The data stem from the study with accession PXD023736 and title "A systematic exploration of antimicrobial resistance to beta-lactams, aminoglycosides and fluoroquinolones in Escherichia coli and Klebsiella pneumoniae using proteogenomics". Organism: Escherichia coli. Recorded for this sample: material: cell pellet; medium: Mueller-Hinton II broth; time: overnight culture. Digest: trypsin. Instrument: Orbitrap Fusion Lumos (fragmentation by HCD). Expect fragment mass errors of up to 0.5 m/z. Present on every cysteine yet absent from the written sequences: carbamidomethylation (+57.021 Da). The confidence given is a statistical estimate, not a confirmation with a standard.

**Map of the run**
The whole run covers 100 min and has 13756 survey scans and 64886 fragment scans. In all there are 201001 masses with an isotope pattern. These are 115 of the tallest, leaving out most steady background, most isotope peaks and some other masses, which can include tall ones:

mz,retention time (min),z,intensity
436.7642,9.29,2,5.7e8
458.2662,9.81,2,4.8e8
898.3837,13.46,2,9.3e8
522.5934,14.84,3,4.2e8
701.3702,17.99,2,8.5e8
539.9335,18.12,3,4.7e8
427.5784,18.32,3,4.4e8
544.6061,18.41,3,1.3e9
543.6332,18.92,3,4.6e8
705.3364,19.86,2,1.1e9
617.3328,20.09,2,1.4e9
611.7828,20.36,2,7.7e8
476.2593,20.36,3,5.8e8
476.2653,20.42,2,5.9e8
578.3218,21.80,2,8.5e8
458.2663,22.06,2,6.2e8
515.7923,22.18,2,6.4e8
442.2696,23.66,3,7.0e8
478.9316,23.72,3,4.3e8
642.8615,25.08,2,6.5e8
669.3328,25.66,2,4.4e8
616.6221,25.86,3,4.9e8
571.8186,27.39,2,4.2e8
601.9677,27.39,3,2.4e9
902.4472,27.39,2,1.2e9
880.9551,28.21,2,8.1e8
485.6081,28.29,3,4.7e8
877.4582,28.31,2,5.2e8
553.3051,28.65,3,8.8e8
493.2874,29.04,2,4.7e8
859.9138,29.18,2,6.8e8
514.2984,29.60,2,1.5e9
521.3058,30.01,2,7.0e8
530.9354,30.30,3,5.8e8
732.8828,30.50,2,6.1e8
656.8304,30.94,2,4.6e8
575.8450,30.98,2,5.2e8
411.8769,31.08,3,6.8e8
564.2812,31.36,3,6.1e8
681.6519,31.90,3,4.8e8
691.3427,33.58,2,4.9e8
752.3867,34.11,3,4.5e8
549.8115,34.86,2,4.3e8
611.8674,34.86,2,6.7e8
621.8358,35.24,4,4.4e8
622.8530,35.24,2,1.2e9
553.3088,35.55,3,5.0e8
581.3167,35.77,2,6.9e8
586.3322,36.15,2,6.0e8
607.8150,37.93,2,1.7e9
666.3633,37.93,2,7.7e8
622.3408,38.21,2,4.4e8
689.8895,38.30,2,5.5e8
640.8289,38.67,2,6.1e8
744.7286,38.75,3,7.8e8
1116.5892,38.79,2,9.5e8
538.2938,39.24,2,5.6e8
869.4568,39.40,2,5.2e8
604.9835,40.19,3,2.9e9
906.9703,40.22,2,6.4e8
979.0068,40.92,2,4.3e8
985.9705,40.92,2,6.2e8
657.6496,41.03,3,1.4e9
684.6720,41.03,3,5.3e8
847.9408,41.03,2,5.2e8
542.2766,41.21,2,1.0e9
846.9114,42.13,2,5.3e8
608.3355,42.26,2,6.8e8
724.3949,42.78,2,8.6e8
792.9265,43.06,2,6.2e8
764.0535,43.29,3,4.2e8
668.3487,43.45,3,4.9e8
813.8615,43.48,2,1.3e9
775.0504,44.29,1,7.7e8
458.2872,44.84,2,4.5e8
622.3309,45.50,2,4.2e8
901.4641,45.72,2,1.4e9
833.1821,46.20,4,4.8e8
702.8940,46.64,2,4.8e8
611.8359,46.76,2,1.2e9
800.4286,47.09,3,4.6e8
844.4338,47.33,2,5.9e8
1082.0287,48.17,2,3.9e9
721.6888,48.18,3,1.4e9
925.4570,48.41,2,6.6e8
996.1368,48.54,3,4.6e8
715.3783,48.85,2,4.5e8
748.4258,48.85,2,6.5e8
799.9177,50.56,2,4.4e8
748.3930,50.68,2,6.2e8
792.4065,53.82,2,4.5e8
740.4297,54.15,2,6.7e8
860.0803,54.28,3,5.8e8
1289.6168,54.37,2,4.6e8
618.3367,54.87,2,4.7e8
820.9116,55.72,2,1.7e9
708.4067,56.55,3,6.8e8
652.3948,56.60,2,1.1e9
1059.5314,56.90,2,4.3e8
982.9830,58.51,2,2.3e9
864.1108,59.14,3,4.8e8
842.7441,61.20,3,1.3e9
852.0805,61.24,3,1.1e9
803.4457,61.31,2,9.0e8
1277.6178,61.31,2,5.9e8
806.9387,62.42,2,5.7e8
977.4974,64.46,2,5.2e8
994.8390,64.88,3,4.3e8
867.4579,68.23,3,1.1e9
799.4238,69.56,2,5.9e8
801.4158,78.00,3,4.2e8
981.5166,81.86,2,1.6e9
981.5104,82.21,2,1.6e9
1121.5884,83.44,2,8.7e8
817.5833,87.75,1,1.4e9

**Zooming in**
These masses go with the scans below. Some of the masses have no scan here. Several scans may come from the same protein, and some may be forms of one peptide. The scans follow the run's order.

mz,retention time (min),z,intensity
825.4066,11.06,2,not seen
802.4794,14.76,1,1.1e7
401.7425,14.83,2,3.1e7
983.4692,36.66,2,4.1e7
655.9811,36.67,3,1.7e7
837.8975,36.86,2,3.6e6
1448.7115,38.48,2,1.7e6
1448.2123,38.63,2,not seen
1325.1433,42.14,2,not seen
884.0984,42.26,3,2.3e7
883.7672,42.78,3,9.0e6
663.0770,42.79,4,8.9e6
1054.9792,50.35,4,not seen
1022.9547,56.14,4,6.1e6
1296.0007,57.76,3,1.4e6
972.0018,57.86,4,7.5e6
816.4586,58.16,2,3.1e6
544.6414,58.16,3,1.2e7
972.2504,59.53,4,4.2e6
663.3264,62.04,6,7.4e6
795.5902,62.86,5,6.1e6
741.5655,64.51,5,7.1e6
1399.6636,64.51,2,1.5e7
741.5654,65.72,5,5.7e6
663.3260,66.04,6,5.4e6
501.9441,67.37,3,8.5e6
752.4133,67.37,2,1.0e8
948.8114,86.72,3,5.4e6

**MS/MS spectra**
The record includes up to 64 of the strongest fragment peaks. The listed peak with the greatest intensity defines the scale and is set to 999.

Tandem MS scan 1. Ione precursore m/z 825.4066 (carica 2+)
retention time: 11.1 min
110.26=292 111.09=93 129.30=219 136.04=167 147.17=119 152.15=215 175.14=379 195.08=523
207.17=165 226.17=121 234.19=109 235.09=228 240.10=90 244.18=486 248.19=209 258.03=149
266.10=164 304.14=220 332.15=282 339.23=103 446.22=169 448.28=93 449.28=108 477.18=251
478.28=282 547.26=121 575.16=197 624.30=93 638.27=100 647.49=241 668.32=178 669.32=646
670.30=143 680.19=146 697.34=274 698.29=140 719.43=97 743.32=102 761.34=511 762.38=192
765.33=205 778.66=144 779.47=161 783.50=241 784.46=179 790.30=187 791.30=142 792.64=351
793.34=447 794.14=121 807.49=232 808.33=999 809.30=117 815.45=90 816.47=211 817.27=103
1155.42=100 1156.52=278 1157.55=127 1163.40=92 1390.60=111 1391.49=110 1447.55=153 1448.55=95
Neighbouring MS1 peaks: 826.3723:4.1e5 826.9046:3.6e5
Ranking: {"QEVHGNGLSSYPHPK": "confident"}
From: Pyruvate dehydrogenase E1 component (aceE, P0AFG9)
Fragment assignments: y1 147.17; y2 244.18; y4 478.28; y7 815.45; y11 1156.52; y14^2 761.34; b2 258.03; y2-18 226.17; y5-17 624.30; b2-18 240.10; b3-18 339.23; b4-17 477.18; b11-17 1155.42; y12^2 or b6-18 647.49; parent-18^2 816.47; Imm-H 110.26; Imm-Y 136.04; y11+i 1157.55

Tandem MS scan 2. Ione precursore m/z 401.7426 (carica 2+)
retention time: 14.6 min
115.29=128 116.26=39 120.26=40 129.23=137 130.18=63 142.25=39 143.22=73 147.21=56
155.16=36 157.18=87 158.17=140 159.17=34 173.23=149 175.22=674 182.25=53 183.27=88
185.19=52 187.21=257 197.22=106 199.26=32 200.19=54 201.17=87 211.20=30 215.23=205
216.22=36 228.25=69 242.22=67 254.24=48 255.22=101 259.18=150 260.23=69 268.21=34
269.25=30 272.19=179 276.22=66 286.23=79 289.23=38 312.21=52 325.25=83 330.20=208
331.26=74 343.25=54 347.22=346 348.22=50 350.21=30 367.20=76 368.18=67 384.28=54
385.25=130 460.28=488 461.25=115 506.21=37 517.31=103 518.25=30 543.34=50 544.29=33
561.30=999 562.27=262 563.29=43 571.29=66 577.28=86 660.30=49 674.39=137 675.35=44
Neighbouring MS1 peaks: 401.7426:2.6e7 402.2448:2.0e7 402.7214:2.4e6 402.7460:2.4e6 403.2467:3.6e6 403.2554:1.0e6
Ranking: {"GAITIATR": "confident"}
From: Pyruvate dehydrogenase E1 component (aceE, P0AFG9)
Fragment assignments: y1 175.22; y2 276.22; y3 347.22; y4 460.28; y5 561.30; y6 674.39; b3 242.22; b4 343.25; y1-18 157.18; y1-17 158.17; y2-17 259.18; y3-17 330.20; y5-18 543.34; b4-18 325.25; y4+i 461.25; y5+i 562.27; y6+i 675.35

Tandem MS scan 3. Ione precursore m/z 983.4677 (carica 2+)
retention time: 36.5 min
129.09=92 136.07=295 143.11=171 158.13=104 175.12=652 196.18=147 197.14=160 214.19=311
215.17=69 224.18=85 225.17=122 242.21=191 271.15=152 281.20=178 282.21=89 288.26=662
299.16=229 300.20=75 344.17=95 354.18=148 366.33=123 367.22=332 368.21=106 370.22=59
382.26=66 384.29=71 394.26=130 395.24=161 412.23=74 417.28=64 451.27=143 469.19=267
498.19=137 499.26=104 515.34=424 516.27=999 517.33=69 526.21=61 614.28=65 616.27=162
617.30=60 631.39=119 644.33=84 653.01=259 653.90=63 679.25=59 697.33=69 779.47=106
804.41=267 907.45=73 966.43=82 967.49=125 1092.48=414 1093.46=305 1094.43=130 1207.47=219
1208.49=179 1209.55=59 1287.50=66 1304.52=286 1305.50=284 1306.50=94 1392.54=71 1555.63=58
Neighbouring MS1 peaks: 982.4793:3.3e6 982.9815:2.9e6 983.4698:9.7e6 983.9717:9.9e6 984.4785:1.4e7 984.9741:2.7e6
Ranking: {"QIGIYSPN(deam)GQQYTPQDR": "fairly confident"}
From: Pyruvate dehydrogenase E1 component (aceE, P0AFG9)
Fragment assignments: y1 175.12; y4 515.34; y5 616.27; y6 779.47; y7 907.45; y9 1092.48; y10 1207.47; y11 1304.52; y11^2 653.01; b2 242.21; b3 299.16; b4 412.23; y1-17 158.13; y4-17 498.19; y11-17 1287.50; b2-18 224.18; b2-17 225.17; b3-18 281.20; b4-18 394.26; b4-17 395.24; b6-18 644.33; a2 214.19; a3 271.15; a4 384.29; Imm-Y 136.07; y5+i 617.30; y9+i 1093.46; y10+i 1208.49; y11+i 1305.50

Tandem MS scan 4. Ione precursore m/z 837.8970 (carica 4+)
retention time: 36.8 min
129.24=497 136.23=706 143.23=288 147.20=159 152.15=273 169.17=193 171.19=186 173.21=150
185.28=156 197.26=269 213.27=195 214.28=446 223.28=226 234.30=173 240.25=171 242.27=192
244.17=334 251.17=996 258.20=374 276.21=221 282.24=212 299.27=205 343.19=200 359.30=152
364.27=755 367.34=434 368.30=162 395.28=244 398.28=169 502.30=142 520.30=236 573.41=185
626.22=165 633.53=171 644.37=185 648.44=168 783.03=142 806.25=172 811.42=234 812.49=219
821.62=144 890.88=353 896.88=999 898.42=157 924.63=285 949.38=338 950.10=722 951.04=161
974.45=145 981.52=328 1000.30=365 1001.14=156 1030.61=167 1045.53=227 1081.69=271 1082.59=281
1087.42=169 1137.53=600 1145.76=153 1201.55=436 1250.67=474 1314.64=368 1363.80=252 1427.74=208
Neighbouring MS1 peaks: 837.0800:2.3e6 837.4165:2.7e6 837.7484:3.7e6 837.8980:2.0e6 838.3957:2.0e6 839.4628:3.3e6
Ranking: {"QIGIYSPN(deam)GQQYTPQDREQVAYYKEDEK": "tentative", "QIGIYSPNGQQYTPQDREQVAYYKEDEK selected as M+1": "doubtful", "QIGIYSPNGQQYTPQDREQ(deam)VAYYKEDEK": "doubtful", "QIGIYSPNGQQYTPQ(deam)DREQVAYYKEDEK": "doubtful"}
From: Pyruvate dehydrogenase E1 component (aceE, P0AFG9)
Fragment assignments for the first candidate: y1 147.20; y2 276.21; y4 520.30; y5 648.44; y6 811.42; y8 1045.53; y15^2 949.38; y15^3 633.53; y16^2 1000.30; y17^2 1081.69; y18^2 1145.76; b2 242.27; b3 299.27; y1-18 129.24; y4-18 502.30; b3-17 282.24; b4-17 395.28; b6-18 644.37; a2 214.28; b16^2 or y22^3 896.88; y7 or b17^2 974.45; Imm-Y 136.23

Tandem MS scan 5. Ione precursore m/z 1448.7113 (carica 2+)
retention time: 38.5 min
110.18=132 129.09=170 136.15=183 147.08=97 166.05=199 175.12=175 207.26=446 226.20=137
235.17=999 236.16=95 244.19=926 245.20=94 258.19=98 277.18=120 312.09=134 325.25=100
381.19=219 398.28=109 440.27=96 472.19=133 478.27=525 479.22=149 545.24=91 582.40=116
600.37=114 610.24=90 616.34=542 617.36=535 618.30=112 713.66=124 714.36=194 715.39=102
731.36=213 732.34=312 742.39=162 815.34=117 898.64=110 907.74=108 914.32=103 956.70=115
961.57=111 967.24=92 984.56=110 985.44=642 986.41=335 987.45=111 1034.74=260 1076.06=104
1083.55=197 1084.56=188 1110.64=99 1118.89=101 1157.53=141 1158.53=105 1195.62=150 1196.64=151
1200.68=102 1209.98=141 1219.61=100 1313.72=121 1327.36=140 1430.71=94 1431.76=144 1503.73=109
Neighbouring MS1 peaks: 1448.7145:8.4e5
Ranking: {"LTQEQLDNFRQEVHGN(deam)GLSSYPHPK selected as M+1": "fairly confident"}
From: Pyruvate dehydrogenase E1 component (aceE, P0AFG9)
Fragment assignments: y1 147.08; y2 244.19; y3 381.19; y4 478.27; y7 815.34; y9 985.44; y11 1157.53; y18^2 1034.74; b4 472.19; b5 600.37; b15^2 898.64; b17^2 984.56; y1-18 129.09; y2-18 226.20; b3-18 325.25; b5-18 582.40; a8 914.32; Imm-H 110.18; Imm-Y 136.15; y4+i 479.22; y9+i 986.41; y11+i 1158.53

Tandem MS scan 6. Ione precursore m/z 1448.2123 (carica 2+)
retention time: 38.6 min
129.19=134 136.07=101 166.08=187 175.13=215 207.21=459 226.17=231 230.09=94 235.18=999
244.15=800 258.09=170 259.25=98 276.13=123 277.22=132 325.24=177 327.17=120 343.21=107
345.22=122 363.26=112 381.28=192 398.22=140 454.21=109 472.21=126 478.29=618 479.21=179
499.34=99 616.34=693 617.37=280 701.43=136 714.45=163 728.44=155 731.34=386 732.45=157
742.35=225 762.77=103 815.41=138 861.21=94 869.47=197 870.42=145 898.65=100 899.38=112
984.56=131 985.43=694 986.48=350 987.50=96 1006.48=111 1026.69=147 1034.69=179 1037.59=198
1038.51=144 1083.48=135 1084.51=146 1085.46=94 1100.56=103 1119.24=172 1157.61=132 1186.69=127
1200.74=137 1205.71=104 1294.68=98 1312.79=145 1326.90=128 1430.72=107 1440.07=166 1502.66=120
Relative to scan 1, this peptide measures about 1245.61 Da heavier. Shared peaks include scan 1's y2, y4 and y7.
Ranking: {"LTQEQLDNFRQEVHGN(deam)GLSSYPHPK": "fairly confident"}
From: Pyruvate dehydrogenase E1 component (aceE, P0AFG9)
Fragment assignments: y2 244.15; y3 381.28; y4 478.29; y6 728.44; y7 815.41; y9 985.43; y10 1100.56; y11 1157.61; y12 1294.68; y18^2 1034.69; b3 343.21; b4 472.21; b12 1502.66; b15^2 898.65; b17^2 984.56; b19^2 1084.51; y1-18 129.19; y2-18 226.17; y3-18 363.26; y10-17 1083.48; b3-18 325.24; b4-18 454.21; Imm-Y 136.07; y4+i 479.21; y9+i 986.48

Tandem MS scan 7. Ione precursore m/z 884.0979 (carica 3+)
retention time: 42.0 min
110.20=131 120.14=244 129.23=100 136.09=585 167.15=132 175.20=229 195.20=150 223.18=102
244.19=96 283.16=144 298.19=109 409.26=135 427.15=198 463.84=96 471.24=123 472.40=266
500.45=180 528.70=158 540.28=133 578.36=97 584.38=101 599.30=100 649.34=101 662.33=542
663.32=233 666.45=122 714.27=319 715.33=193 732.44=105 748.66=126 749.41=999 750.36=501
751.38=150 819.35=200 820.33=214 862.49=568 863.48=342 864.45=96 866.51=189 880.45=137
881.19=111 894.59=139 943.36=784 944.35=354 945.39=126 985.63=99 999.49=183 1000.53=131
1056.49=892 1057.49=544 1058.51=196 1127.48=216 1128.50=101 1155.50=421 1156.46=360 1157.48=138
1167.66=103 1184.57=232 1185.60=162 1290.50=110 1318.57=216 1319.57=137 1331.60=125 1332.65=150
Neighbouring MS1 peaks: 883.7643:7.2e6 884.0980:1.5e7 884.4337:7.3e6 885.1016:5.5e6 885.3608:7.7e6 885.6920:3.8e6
Ranking: {"ARNEQDGGDLVYFQGHISPGVYAR selected as M+1": "leaning"}
From: Pyruvate dehydrogenase E1 component (aceE, P0AFG9), if the peptide is right
Fragment assignments: y1 175.20; y3 409.26; y5^2 283.16; y6 662.33; y7 749.41; y8 862.49; y9 999.49; y9^2 500.45; y11 1184.57; y12 1331.60; y12^2 666.45; b4 471.24; b5 599.30; b6 714.27; b9 943.36; b9^2 472.40; b11 1155.50; b11^2 578.36; b12 1318.57; b16^2 894.59; b18-18^2 985.63; a11 1127.48; b10^2 or y10^2 528.70; y10 or b10 1056.49; Imm-F 120.14; Imm-Y 136.09; y6+i 663.32; b6+i 715.33; y7+i 750.36; y8+i 863.48; b9+i 944.35; y9+i 1000.53; b11+i 1156.46; y11+i 1185.60; b12+i 1319.57

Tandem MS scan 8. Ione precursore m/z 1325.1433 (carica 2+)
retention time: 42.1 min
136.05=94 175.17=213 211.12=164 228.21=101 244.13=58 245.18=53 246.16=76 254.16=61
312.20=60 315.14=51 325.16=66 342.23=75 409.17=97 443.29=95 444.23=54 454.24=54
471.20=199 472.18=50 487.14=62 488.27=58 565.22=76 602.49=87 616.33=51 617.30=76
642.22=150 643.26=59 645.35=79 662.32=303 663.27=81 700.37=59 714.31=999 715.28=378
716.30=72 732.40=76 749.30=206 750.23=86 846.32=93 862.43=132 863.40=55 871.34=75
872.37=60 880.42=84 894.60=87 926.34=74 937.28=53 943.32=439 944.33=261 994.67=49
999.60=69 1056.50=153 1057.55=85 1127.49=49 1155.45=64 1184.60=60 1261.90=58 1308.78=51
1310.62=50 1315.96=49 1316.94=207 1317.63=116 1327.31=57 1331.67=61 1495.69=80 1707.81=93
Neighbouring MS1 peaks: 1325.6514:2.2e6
Ranking: {"ARNEQDGGDLVYFQGHISPGVYAR": "confident"}
From: Pyruvate dehydrogenase E1 component (aceE, P0AFG9)
Fragment assignments: y1 175.17; y2 246.16; y3 409.17; y5 565.22; y6 662.32; y7 749.30; y8 862.43; y9 999.60; y11 1184.60; y12 1331.67; b2 228.21; b3 342.23; b4 471.20; b6 714.31; b9 943.32; b11 1155.45; b16^2 894.60; y6-17 645.35; y7-17 732.40; b2-17 211.12; b3-17 325.16; b4-17 454.24; b9-17 926.34; a4 443.29; a11 1127.49; y10 or b10 1056.50; parent-17^2 1316.94; Imm-Y 136.05; b4+i 472.18; y6+i 663.27; b6+i 715.28; y7+i 750.23; y8+i 863.40; b9+i 944.33

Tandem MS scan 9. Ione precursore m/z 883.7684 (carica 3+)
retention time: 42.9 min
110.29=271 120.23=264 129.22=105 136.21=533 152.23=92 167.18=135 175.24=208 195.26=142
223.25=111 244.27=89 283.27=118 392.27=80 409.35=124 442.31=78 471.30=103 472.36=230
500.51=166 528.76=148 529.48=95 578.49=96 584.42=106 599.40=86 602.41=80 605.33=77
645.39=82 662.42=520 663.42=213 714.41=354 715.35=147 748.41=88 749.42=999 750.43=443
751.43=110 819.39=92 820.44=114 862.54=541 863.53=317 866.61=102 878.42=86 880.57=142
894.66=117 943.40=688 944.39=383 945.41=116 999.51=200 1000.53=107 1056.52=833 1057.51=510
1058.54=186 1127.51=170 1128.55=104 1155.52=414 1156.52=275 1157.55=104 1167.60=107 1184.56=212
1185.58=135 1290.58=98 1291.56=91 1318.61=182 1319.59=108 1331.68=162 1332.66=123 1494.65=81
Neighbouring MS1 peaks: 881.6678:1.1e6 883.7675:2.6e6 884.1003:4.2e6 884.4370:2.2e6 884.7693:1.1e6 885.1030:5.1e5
The same neutral mass as scan 8, in a different charge state. The peaks in common include scan 8's y1, y3, y6, y7, y8, y9, y11 and y12.
Ranking: {"ARNEQDGGDLVYFQGHISPGVYAR": "confident"}
From: Pyruvate dehydrogenase E1 component (aceE, P0AFG9)
Fragment assignments: y1 175.24; y3 409.35; y5^2 283.27; y6 662.42; y7 749.42; y8 862.54; y9 999.51; y9^2 500.51; y11 1184.56; y12 1331.68; y13 1494.65; b4 471.30; b5 599.40; b6 714.41; b9 943.40; b9^2 472.36; b11 1155.52; b11^2 578.49; b12 1318.61; b16^2 894.66; y3-17 392.27; y6-17 645.39; y11-17 1167.60; a11 1127.51; b10^2 or y10^2 528.76; y10 or b10 1056.52; Imm-F 120.23; Imm-Y 136.21; y6+i 663.42; b6+i 715.35; y7+i 750.43; y8+i 863.53; b9+i 944.39; y9+i 1000.53; b11+i 1156.52; y11+i 1185.58; b12+i 1319.59; y12+i 1332.66

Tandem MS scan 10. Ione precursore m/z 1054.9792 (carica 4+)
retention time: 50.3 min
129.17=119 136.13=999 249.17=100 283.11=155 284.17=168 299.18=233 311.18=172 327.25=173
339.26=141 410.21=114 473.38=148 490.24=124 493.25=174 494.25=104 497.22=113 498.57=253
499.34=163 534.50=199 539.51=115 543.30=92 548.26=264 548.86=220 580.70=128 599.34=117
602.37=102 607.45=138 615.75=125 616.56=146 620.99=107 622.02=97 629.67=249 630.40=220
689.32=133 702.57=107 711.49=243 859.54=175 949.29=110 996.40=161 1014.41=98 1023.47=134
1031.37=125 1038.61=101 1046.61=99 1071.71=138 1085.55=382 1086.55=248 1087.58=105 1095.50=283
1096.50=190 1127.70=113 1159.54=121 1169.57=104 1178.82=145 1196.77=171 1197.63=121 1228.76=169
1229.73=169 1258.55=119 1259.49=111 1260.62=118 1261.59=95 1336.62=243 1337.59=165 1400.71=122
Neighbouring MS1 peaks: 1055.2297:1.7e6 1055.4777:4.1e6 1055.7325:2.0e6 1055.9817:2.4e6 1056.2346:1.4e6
Ranking: {"M(ox)YGEKQENVYYYITTLNENYHM(diox)PAMPEGAEEGIRK": "doubtful", "M(ox)YGEKQENVYYYITTLNENYHMPAM(diox)PEGAEEGIRK": "doubtful"}
From: Pyruvate dehydrogenase E1 component (aceE, P0AFG9), if the peptide is right
Fragment assignments for the first candidate: y4 473.38; y5 602.37; y8 859.54; y10 1085.55; y10^2 543.30; y20^2 1159.54; y22^2 1260.62; b2 311.18; b4 497.22; b8 996.40; b9 1095.50; b9^2 548.26; b10 1258.55; b11^2 711.49; a2 283.11; Imm-Y 136.13; y10+i 1086.55; b9+i 1096.50; b10+i 1259.49

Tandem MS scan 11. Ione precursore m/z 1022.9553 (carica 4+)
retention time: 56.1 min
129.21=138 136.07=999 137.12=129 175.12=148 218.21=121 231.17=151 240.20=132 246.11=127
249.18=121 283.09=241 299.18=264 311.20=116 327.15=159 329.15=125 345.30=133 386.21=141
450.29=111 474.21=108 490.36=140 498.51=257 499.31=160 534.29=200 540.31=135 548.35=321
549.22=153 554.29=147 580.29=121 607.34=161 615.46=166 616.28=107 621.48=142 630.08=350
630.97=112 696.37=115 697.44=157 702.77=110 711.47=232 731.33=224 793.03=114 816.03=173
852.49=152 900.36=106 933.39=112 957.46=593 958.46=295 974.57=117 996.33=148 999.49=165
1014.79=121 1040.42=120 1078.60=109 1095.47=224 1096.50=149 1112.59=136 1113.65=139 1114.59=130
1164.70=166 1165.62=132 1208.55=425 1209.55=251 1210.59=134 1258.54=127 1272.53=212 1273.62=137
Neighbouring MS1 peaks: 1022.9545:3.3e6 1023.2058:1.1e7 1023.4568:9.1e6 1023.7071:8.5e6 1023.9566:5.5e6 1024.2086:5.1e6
Ranking: {"M(ox)YGEKQENVYYYITTLNENYHMPAM(diox)PEGAEEGIR": "doubtful", "M(ox)YGEKQENVYYYITTLNENYHM(diox)PAMPEGAEEGIR": "doubtful"}
From: Pyruvate dehydrogenase E1 component (aceE, P0AFG9), if the peptide is right
Fragment assignments for the first candidate: y1 175.12; y3 345.30; y4 474.21; y7 731.33; y9 957.46; b2 311.20; b8 996.33; b9^2 548.35; b10 1258.54; b10^2 630.08; b11^2 711.47; b12^2 793.03; y3-18 327.15; b5-18 607.34; a2 283.09; b9 or y19^2 1095.47; Imm-Y 136.07; y9+i 958.46

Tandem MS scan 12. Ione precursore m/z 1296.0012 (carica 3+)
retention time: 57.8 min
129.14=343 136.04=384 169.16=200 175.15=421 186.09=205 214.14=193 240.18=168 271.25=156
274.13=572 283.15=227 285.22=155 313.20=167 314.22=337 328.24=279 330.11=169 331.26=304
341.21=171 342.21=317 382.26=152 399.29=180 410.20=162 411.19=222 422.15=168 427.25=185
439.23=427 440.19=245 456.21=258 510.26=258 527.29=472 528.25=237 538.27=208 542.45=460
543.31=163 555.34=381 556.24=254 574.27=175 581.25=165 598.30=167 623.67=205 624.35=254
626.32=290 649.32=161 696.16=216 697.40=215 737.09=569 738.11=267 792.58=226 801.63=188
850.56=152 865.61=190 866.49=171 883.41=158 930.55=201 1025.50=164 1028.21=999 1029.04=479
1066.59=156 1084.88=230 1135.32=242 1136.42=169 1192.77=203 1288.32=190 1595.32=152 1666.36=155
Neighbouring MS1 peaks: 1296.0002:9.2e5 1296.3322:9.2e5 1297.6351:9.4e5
Ranking: {"KGGVNVAAGTGISNYINTIPVEEQ(deam)PEYPGNLELERR": "tentative", "KGGVNVAAGTGISNYIN(deam)TIPVEEQPEYPGNLELERR": "doubtful", "KGGVNVAAGTGISNYINTIPVEEQPEYPGNLELERR selected as M+1": "doubtful", "KGGVNVAAGTGISNYINTIPVEEQPEYPGN(deam)LELERR": "doubtful"}
From: Pyruvate dehydrogenase E1 component (aceE, P0AFG9)
Fragment assignments for the first candidate: y1 175.15; y2 331.26; y9^2 542.45; y12^2 737.09; y13^2 801.63; y15^2 930.55; y18^2 1084.88; y20^2 1192.77; y28^2 1595.32; y30^2 1666.36; b2 186.09; b4 342.21; b5 456.21; b6 555.34; b7 626.32; b12 1025.50; y2-18 313.20; y9-17 1066.59; b2-17 169.16; b5-17 439.23; b6-17 538.27; b18-18^2 850.56; a6 527.29; Imm-Y 136.04

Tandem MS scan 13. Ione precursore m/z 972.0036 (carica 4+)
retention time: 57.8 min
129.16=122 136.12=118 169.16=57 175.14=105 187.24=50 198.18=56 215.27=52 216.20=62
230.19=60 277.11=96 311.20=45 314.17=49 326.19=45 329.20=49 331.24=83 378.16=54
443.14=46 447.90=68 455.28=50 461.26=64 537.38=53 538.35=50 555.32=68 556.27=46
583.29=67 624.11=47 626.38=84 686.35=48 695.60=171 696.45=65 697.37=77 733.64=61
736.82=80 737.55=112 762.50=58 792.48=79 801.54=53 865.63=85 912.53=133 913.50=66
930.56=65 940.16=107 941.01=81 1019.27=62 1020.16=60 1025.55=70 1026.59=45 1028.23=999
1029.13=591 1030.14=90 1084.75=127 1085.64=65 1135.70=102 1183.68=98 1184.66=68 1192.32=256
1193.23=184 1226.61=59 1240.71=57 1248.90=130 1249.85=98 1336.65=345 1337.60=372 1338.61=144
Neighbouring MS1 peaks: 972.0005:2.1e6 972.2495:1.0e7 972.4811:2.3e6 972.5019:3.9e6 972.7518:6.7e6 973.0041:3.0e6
Ranking: {"KGGVNVAAGTGISNYINTIPVEEQPEYPGNLELERR": "confident"}
From: Pyruvate dehydrogenase E1 component (aceE, P0AFG9)
Fragment assignments: y1 175.14; y2 331.24; y14^2 865.63; y17^2 1028.23; y18^2 1084.75; y20^2 1192.32; y21^2 1248.90; b7 626.38; b8 697.37; b11 912.53; b12 1025.55; b14 1226.61; b15^2 695.60; b2-17 169.16; b6-18 537.38; a3 215.27; Imm-Y 136.12; b11+i 913.50; b12+i 1026.59

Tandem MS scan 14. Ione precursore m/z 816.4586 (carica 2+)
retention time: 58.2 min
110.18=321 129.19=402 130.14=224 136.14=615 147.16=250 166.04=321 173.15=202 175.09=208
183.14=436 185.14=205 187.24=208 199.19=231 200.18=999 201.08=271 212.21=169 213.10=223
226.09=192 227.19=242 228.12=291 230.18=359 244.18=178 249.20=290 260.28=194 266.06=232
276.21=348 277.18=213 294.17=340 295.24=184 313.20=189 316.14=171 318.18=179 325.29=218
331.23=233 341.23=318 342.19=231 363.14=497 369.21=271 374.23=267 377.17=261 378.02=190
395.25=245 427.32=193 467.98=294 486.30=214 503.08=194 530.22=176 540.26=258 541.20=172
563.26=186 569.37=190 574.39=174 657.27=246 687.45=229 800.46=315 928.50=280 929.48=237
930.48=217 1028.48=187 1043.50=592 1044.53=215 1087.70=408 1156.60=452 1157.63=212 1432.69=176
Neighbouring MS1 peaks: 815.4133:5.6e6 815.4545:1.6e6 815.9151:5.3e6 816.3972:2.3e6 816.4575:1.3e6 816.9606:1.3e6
Ranking: {"AQYLIDQLLAEARK": "confident"}
From: Pyruvate dehydrogenase E1 component (aceE, P0AFG9)
Fragment assignments: y1 147.16; y3 374.23; y5 574.39; y6 687.45; y7 800.46; y8 928.50; y9 1043.50; y10 1156.60; y12 1432.69; b2 200.18; b3 363.14; y4-17 486.30; b2-17 183.14; Imm-Y 136.14; y9+i 1044.53; y10+i 1157.63

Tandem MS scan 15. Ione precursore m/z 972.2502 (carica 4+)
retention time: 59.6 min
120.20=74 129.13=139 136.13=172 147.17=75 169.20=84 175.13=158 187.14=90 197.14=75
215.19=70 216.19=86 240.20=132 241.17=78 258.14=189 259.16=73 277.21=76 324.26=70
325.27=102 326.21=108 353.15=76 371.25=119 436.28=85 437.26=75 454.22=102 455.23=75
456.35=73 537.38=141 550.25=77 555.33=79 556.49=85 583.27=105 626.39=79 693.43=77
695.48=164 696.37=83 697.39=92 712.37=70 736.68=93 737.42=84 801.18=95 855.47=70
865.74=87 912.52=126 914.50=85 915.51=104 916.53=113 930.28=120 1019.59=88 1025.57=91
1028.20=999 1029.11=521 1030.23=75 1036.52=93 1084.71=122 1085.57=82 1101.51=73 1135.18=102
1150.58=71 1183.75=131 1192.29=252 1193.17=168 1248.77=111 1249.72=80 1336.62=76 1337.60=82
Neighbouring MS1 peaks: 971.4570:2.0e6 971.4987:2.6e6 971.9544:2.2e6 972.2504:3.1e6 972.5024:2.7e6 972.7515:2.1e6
Ranking: {"KGGVNVAAGTGISNYINTIPVEEQPEYPGNLELERR selected as M+1": "leaning", "KGGVNVAAGTGISNYIN(deam)TIPVEEQPEYPGNLELERR": "doubtful", "KGGVNVAAGTGISN(deam)YINTIPVEEQPEYPGNLELERR": "doubtful"}
From: Pyruvate dehydrogenase E1 component (aceE, P0AFG9)
Fragment assignments for the first candidate: y1 175.13; y13^2 801.18; y14^2 865.74; y15^2 930.28; y17^2 1028.20; y18^2 1084.71; y19^2 1135.18; y20^2 1192.29; y21^2 1248.77; b7 626.39; b8 697.39; b10 855.47; b11 912.52; b12 1025.57; b15^2 695.48; b4-18 324.26; b4-17 325.27; b6-18 537.38; a3 215.19; Imm-Y 136.13

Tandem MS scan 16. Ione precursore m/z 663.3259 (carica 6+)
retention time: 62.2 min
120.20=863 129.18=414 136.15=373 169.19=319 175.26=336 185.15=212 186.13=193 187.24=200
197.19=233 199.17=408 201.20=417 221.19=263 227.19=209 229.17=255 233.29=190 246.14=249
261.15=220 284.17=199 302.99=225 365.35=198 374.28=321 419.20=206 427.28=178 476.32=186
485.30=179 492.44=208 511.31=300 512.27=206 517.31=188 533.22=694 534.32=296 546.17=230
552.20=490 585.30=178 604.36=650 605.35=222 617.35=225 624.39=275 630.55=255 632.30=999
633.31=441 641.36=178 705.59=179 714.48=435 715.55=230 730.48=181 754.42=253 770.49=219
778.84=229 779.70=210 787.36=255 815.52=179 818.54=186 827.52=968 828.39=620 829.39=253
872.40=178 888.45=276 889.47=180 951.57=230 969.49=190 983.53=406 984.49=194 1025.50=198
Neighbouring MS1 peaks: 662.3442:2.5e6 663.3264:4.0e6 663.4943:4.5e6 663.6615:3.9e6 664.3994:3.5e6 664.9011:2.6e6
Ranking: {"DRFN(deam)VPVSDADIEKLPYITFPEGSEEHTYLHAQR": "tentative", "DRFNVPVSDADIEKLPYITFPEGSEEHTYLHAQR selected as M+1": "doubtful", "DR(cit)FNVPVSDADIEKLPYITFPEGSEEHTYLHAQR": "doubtful"}
From: Pyruvate dehydrogenase E1 component (aceE, P0AFG9), if the peptide is right
Fragment assignments for the first candidate: y1 175.26; y3 374.28; y4 511.31; y5 624.39; y6 787.36; y8 1025.50; y12^2 714.48; y14^2 827.52; y16^2 951.57; b3 419.20; b13^2 or b6 730.48; y7 or a8 888.45; Imm-F 120.20; Imm-Y 136.15

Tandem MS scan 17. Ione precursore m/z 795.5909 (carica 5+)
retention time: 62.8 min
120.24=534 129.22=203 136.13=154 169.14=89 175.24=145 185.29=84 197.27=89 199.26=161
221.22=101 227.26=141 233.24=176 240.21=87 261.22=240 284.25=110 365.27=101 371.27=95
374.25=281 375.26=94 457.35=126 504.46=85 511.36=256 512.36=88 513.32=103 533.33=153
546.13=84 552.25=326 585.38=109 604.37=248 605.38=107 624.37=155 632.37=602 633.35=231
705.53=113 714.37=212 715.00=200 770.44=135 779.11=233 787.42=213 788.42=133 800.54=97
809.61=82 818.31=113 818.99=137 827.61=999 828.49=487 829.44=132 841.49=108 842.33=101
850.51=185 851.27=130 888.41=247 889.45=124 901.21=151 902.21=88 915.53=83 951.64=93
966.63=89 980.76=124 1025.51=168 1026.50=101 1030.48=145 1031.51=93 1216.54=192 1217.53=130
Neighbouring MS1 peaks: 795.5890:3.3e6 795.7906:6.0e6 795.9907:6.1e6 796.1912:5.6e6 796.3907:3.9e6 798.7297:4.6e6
Ranking: {"DRFNVPVSDADIEKLPYITFPEGSEEHTYLHAQR": "confident"}
From: Pyruvate dehydrogenase E1 component (aceE, P0AFG9)
Fragment assignments: y1 175.24; y3 374.25; y4 511.36; y5 624.37; y6 787.42; y7 888.41; y8 1025.51; y8^2 513.32; y12^2 714.37; y13^2 779.11; y14^2 827.61; y16^2 951.64; b4 533.33; b5 632.37; b6^2 365.27; b8 915.53; b9 1030.48; b11 1216.54; b15^2 850.51; b17^2 980.76; y6-17 770.44; a5 604.37; Imm-F 120.24; Imm-Y 136.13; y3+i 375.26; y4+i 512.36; b5+i 633.35; y6+i 788.42; y7+i 889.45; y8+i 1026.50; b9+i 1031.51; b11+i 1217.53

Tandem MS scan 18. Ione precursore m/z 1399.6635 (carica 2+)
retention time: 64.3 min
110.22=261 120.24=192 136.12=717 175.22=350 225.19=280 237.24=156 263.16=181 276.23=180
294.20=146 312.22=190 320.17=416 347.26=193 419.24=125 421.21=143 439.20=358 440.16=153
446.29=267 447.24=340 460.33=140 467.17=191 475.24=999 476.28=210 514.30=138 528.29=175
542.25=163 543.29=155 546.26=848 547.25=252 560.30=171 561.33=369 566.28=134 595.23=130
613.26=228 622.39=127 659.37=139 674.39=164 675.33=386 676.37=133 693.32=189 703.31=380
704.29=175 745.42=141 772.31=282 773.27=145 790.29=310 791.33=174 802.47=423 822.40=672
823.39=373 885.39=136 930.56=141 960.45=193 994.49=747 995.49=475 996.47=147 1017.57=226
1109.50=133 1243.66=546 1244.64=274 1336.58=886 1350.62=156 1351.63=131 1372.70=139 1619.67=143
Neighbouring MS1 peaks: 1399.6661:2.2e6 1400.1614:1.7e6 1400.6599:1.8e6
Against scan 2, this peptide measures about 1995.84 Da heavier. The peaks in common include scan 2's y1, y2, y3, y4, y5 and y6.
Ranking: {"(pyro)-QTVYAFLGDGEM(ox)DEPESKGAITIATR": "confident"}
From: Pyruvate dehydrogenase E1 component (aceE, P0AFG9)
Fragment assignments: y1 175.22; y2 276.23; y3 347.26; y4 460.33; y5 561.33; y6 674.39; y7 745.42; y8 802.47; y9 930.56; y10 1017.57; y12 1243.66; y13 1372.70; b3 312.22; b4 475.24; b5 546.26; b6 693.32; b3-18 294.20; b5-18 528.29; b6-18 675.33; b9-18 960.45; a4 447.24; Imm-Y 136.12; b4+i 476.28; b5+i 547.25; y12+i 1244.64

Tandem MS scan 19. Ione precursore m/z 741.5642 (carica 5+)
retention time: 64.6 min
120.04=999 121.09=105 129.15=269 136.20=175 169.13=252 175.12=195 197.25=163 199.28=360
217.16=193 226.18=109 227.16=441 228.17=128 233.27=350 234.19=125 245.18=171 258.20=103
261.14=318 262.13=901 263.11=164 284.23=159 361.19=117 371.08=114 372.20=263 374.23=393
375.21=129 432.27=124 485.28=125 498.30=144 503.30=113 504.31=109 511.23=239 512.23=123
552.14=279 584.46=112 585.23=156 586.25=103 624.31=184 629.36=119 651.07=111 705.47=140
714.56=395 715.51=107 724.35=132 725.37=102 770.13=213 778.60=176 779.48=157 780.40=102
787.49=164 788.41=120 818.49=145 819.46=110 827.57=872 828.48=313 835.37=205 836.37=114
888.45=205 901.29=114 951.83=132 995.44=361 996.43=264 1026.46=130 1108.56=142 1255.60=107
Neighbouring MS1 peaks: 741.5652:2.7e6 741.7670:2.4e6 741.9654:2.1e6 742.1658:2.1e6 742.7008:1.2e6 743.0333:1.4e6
Ranking: {"FNVPVSDADIEKLPYITFPEGSEEHTYLHAQR selected as M+1": "tentative"}
From: Pyruvate dehydrogenase E1 component (aceE, P0AFG9), if the peptide is right
Fragment assignments: y1 175.12; y3 374.23; y4 511.23; y5 624.31; y6 787.49; y7 888.45; y12^2 714.56; y14^2 827.57; b2 262.13; b3 361.19; y16^2 or b17^2 951.83; Imm-F 120.04; Imm-Y 136.20; y3+i 375.21

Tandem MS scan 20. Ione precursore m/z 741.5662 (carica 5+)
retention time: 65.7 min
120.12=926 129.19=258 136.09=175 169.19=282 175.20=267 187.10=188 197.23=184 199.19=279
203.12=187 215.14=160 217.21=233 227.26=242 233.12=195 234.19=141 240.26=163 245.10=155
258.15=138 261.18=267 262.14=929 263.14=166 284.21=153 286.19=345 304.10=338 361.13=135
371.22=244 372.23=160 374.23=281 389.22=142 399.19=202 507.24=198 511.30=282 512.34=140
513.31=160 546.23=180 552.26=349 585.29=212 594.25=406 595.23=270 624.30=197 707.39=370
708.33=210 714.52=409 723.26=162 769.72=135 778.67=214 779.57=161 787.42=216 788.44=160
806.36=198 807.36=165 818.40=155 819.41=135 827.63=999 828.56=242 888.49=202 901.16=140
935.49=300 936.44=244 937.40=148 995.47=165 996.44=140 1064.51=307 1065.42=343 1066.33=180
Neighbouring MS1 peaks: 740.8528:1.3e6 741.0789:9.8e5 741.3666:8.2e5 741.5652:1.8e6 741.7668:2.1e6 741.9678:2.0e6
Ranking: {"FNVPVSDADIEKLPYITFPEGSEEHTYLHAQR selected as M+1": "fairly confident"}
From: Pyruvate dehydrogenase E1 component (aceE, P0AFG9)
Fragment assignments: y1 175.20; y3 374.23; y4 511.30; y5 624.30; y6 787.42; y7 888.49; y8^2 513.31; y12^2 714.52; y14^2 827.63; b2 262.14; b3 361.13; y2-17 286.19; b2-17 245.10; Imm-F 120.12; Imm-Y 136.09

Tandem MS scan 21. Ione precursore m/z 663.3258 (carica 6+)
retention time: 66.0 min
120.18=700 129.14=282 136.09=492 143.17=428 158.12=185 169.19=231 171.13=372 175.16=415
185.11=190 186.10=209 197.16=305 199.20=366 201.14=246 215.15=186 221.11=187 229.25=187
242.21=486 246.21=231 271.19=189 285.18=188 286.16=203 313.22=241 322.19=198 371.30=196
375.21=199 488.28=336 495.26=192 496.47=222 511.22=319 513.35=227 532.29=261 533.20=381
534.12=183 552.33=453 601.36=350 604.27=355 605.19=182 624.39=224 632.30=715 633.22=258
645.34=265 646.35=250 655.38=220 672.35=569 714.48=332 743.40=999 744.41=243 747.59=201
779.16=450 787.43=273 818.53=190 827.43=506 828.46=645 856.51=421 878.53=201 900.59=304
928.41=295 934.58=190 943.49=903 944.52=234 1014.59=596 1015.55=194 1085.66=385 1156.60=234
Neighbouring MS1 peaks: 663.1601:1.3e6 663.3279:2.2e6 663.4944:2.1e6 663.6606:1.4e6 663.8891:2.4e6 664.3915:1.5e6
Ranking: {"DRFNVPVSDADIEKLPYITFPEGSEEHTYLHAQR selected as M+1": "tentative"}
From: Pyruvate dehydrogenase E1 component (aceE, P0AFG9), if the peptide is right
Fragment assignments: y1 175.16; y4 511.22; y5 624.39; y6 787.43; y8^2 513.35; y12^2 714.48; y14^2 827.43; y17^3 672.35; b4 533.20; b5 632.30; b7 828.46; y1-17 158.12; y2-18 285.18; y2-17 286.16; Imm-F 120.18; Imm-Y 136.09; b4+i 534.12; b5+i 633.22

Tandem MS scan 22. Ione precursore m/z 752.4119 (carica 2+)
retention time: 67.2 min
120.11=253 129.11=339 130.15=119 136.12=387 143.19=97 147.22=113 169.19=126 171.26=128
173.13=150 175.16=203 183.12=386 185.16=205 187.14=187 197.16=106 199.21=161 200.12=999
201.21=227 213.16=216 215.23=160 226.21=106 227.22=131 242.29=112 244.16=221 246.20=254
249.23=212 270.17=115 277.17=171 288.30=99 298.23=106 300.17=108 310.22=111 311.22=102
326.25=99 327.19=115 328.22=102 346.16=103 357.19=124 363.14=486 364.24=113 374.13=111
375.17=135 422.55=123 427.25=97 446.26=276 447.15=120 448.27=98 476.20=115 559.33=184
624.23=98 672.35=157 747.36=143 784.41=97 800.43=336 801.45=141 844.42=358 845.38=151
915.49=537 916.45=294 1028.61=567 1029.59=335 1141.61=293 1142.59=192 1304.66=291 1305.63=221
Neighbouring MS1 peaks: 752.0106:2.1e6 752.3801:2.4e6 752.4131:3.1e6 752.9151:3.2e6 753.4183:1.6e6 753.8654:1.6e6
Relative to scan 14, this peptide measures about 128.09 Da lighter. Shared peaks include that scan's b2 and b3. Shifted by that mass: that scan's y3 to 246.20 (y2 here), y5 to 446.26 (y4 here), y6 to 559.33 (y5 here), y7 to 672.35 (y6 here), y8 to 800.43 (y7 here).
Ranking: {"AQYLIDQLLAEAR": "confident"}
From: Pyruvate dehydrogenase E1 component (aceE, P0AFG9)
Fragment assignments: y1 175.16; y2 246.20; y3 375.17; y4 446.26; y5 559.33; y6 672.35; y7 800.43; y8 915.49; y9 1028.61; y10 1141.61; y11 1304.66; b2 200.12; b3 363.14; b4 476.20; y3-18 357.19; b2-17 183.12; b3-17 346.16; Imm-Y 136.12; b3+i 364.24; y7+i 801.45; y8+i 916.45; y9+i 1029.59; y10+i 1142.59; y11+i 1305.63

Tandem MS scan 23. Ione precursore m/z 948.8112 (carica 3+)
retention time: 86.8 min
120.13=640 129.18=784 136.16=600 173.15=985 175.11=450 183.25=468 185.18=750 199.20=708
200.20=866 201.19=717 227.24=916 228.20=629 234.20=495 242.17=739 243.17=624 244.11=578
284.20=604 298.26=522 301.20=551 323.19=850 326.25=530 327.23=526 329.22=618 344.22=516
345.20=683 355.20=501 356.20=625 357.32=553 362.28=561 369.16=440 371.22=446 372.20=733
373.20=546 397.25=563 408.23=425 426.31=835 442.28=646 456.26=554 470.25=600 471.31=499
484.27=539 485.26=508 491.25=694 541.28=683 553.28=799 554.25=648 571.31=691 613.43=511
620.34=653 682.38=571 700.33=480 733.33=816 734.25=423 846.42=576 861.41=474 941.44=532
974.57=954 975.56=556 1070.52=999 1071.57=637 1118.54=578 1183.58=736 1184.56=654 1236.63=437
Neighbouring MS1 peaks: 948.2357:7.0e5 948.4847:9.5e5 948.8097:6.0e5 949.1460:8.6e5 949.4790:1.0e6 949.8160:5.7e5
Ranking: {"(pyro)-QPNFTEKLELPSLQDFGALLEEQSK": "confident"}
From: Pyruvate dehydrogenase E1 component (aceE, P0AFG9)
Fragment assignments: y2 234.20; y3 362.28; y4 491.25; y5 620.34; y6 733.33; y7 846.42; y9 974.57; y11 1236.63; b3 323.19; b4 470.25; b5 571.31; b6 700.33; b8 941.44; b9 1070.52; b10 1183.58; y1-18 129.18; b5-18 553.28; Imm-F 120.13; y6+i 734.25; y9+i 975.56; b9+i 1071.57; b10+i 1184.56

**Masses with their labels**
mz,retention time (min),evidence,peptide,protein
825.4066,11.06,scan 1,QEVHGNGLSSYPHPK,aceE
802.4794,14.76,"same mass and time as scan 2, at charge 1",GAITIATR,aceE
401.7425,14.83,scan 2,GAITIATR,aceE
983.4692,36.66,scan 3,QIGIYSPN(deam)GQQYTPQDR,aceE
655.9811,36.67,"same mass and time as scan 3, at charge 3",QIGIYSPN(deam)GQQYTPQDR,aceE
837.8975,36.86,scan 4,QIGIYSPN(deam)GQQYTPQDREQVAYYKEDEK (modification uncertain),aceE
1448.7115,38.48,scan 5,LTQEQLDNFRQEVHGN(deam)GLSSYPHPK selected as M+1,aceE
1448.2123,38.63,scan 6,LTQEQLDNFRQEVHGN(deam)GLSSYPHPK,aceE
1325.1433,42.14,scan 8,ARNEQDGGDLVYFQGHISPGVYAR,aceE
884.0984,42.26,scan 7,ARNEQDGGDLVYFQGHISPGVYAR selected as M+1 (uncertain),"aceE, if the peptide is right"
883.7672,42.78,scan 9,ARNEQDGGDLVYFQGHISPGVYAR,aceE
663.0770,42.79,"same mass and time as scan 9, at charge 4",ARNEQDGGDLVYFQGHISPGVYAR,aceE
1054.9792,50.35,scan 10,M(ox)YGEKQENVYYYITTLNENYHM(diox)PAMPEGAEEGIRK (only a guess),"aceE, if the peptide is right"
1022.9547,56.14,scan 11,M(ox)YGEKQENVYYYITTLNENYHMPAM(diox)PEGAEEGIR (only a guess),"aceE, if the peptide is right"
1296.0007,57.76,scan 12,KGGVNVAAGTGISNYINTIPVEEQ(deam)PEYPGNLELERR (modification uncertain),aceE
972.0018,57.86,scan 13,KGGVNVAAGTGISNYINTIPVEEQPEYPGNLELERR,aceE
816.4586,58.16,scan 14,AQYLIDQLLAEARK,aceE
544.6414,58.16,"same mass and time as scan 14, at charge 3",AQYLIDQLLAEARK,aceE
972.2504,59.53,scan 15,KGGVNVAAGTGISNYINTIPVEEQPEYPGNLELERR selected as M+1 (modification uncertain),aceE
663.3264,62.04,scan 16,DRFN(deam)VPVSDADIEKLPYITFPEGSEEHTYLHAQR (only a guess),"aceE, if the peptide is right"
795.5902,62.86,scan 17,DRFNVPVSDADIEKLPYITFPEGSEEHTYLHAQR,aceE
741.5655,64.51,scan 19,FNVPVSDADIEKLPYITFPEGSEEHTYLHAQR selected as M+1 (only a guess),"aceE, if the peptide is right"
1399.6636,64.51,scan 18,(pyro)-QTVYAFLGDGEM(ox)DEPESKGAITIATR,aceE
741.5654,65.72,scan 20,FNVPVSDADIEKLPYITFPEGSEEHTYLHAQR selected as M+1,aceE
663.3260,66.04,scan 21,DRFNVPVSDADIEKLPYITFPEGSEEHTYLHAQR selected as M+1 (only a guess),"aceE, if the peptide is right"
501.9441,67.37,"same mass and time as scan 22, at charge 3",AQYLIDQLLAEAR,aceE
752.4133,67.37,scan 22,AQYLIDQLLAEAR,aceE
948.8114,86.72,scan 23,(pyro)-QPNFTEKLELPSLQDFGALLEEQSK,aceE

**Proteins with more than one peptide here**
- Scans 1, 2, 3, 4, 5, 6, 8, 9, 12, 13, 14, 15, 17, 18, 20, 22 and 23: 13 peptides of Pyruvate dehydrogenase E1 component (aceE, P0AFG9). These scans cover residues 33-81, 128-151, 158-182, 223-248, 423-456, 467-491 and 535-562 of its 887 residues. Scans 7, 10, 11, 16, 19 and 21 may belong here too.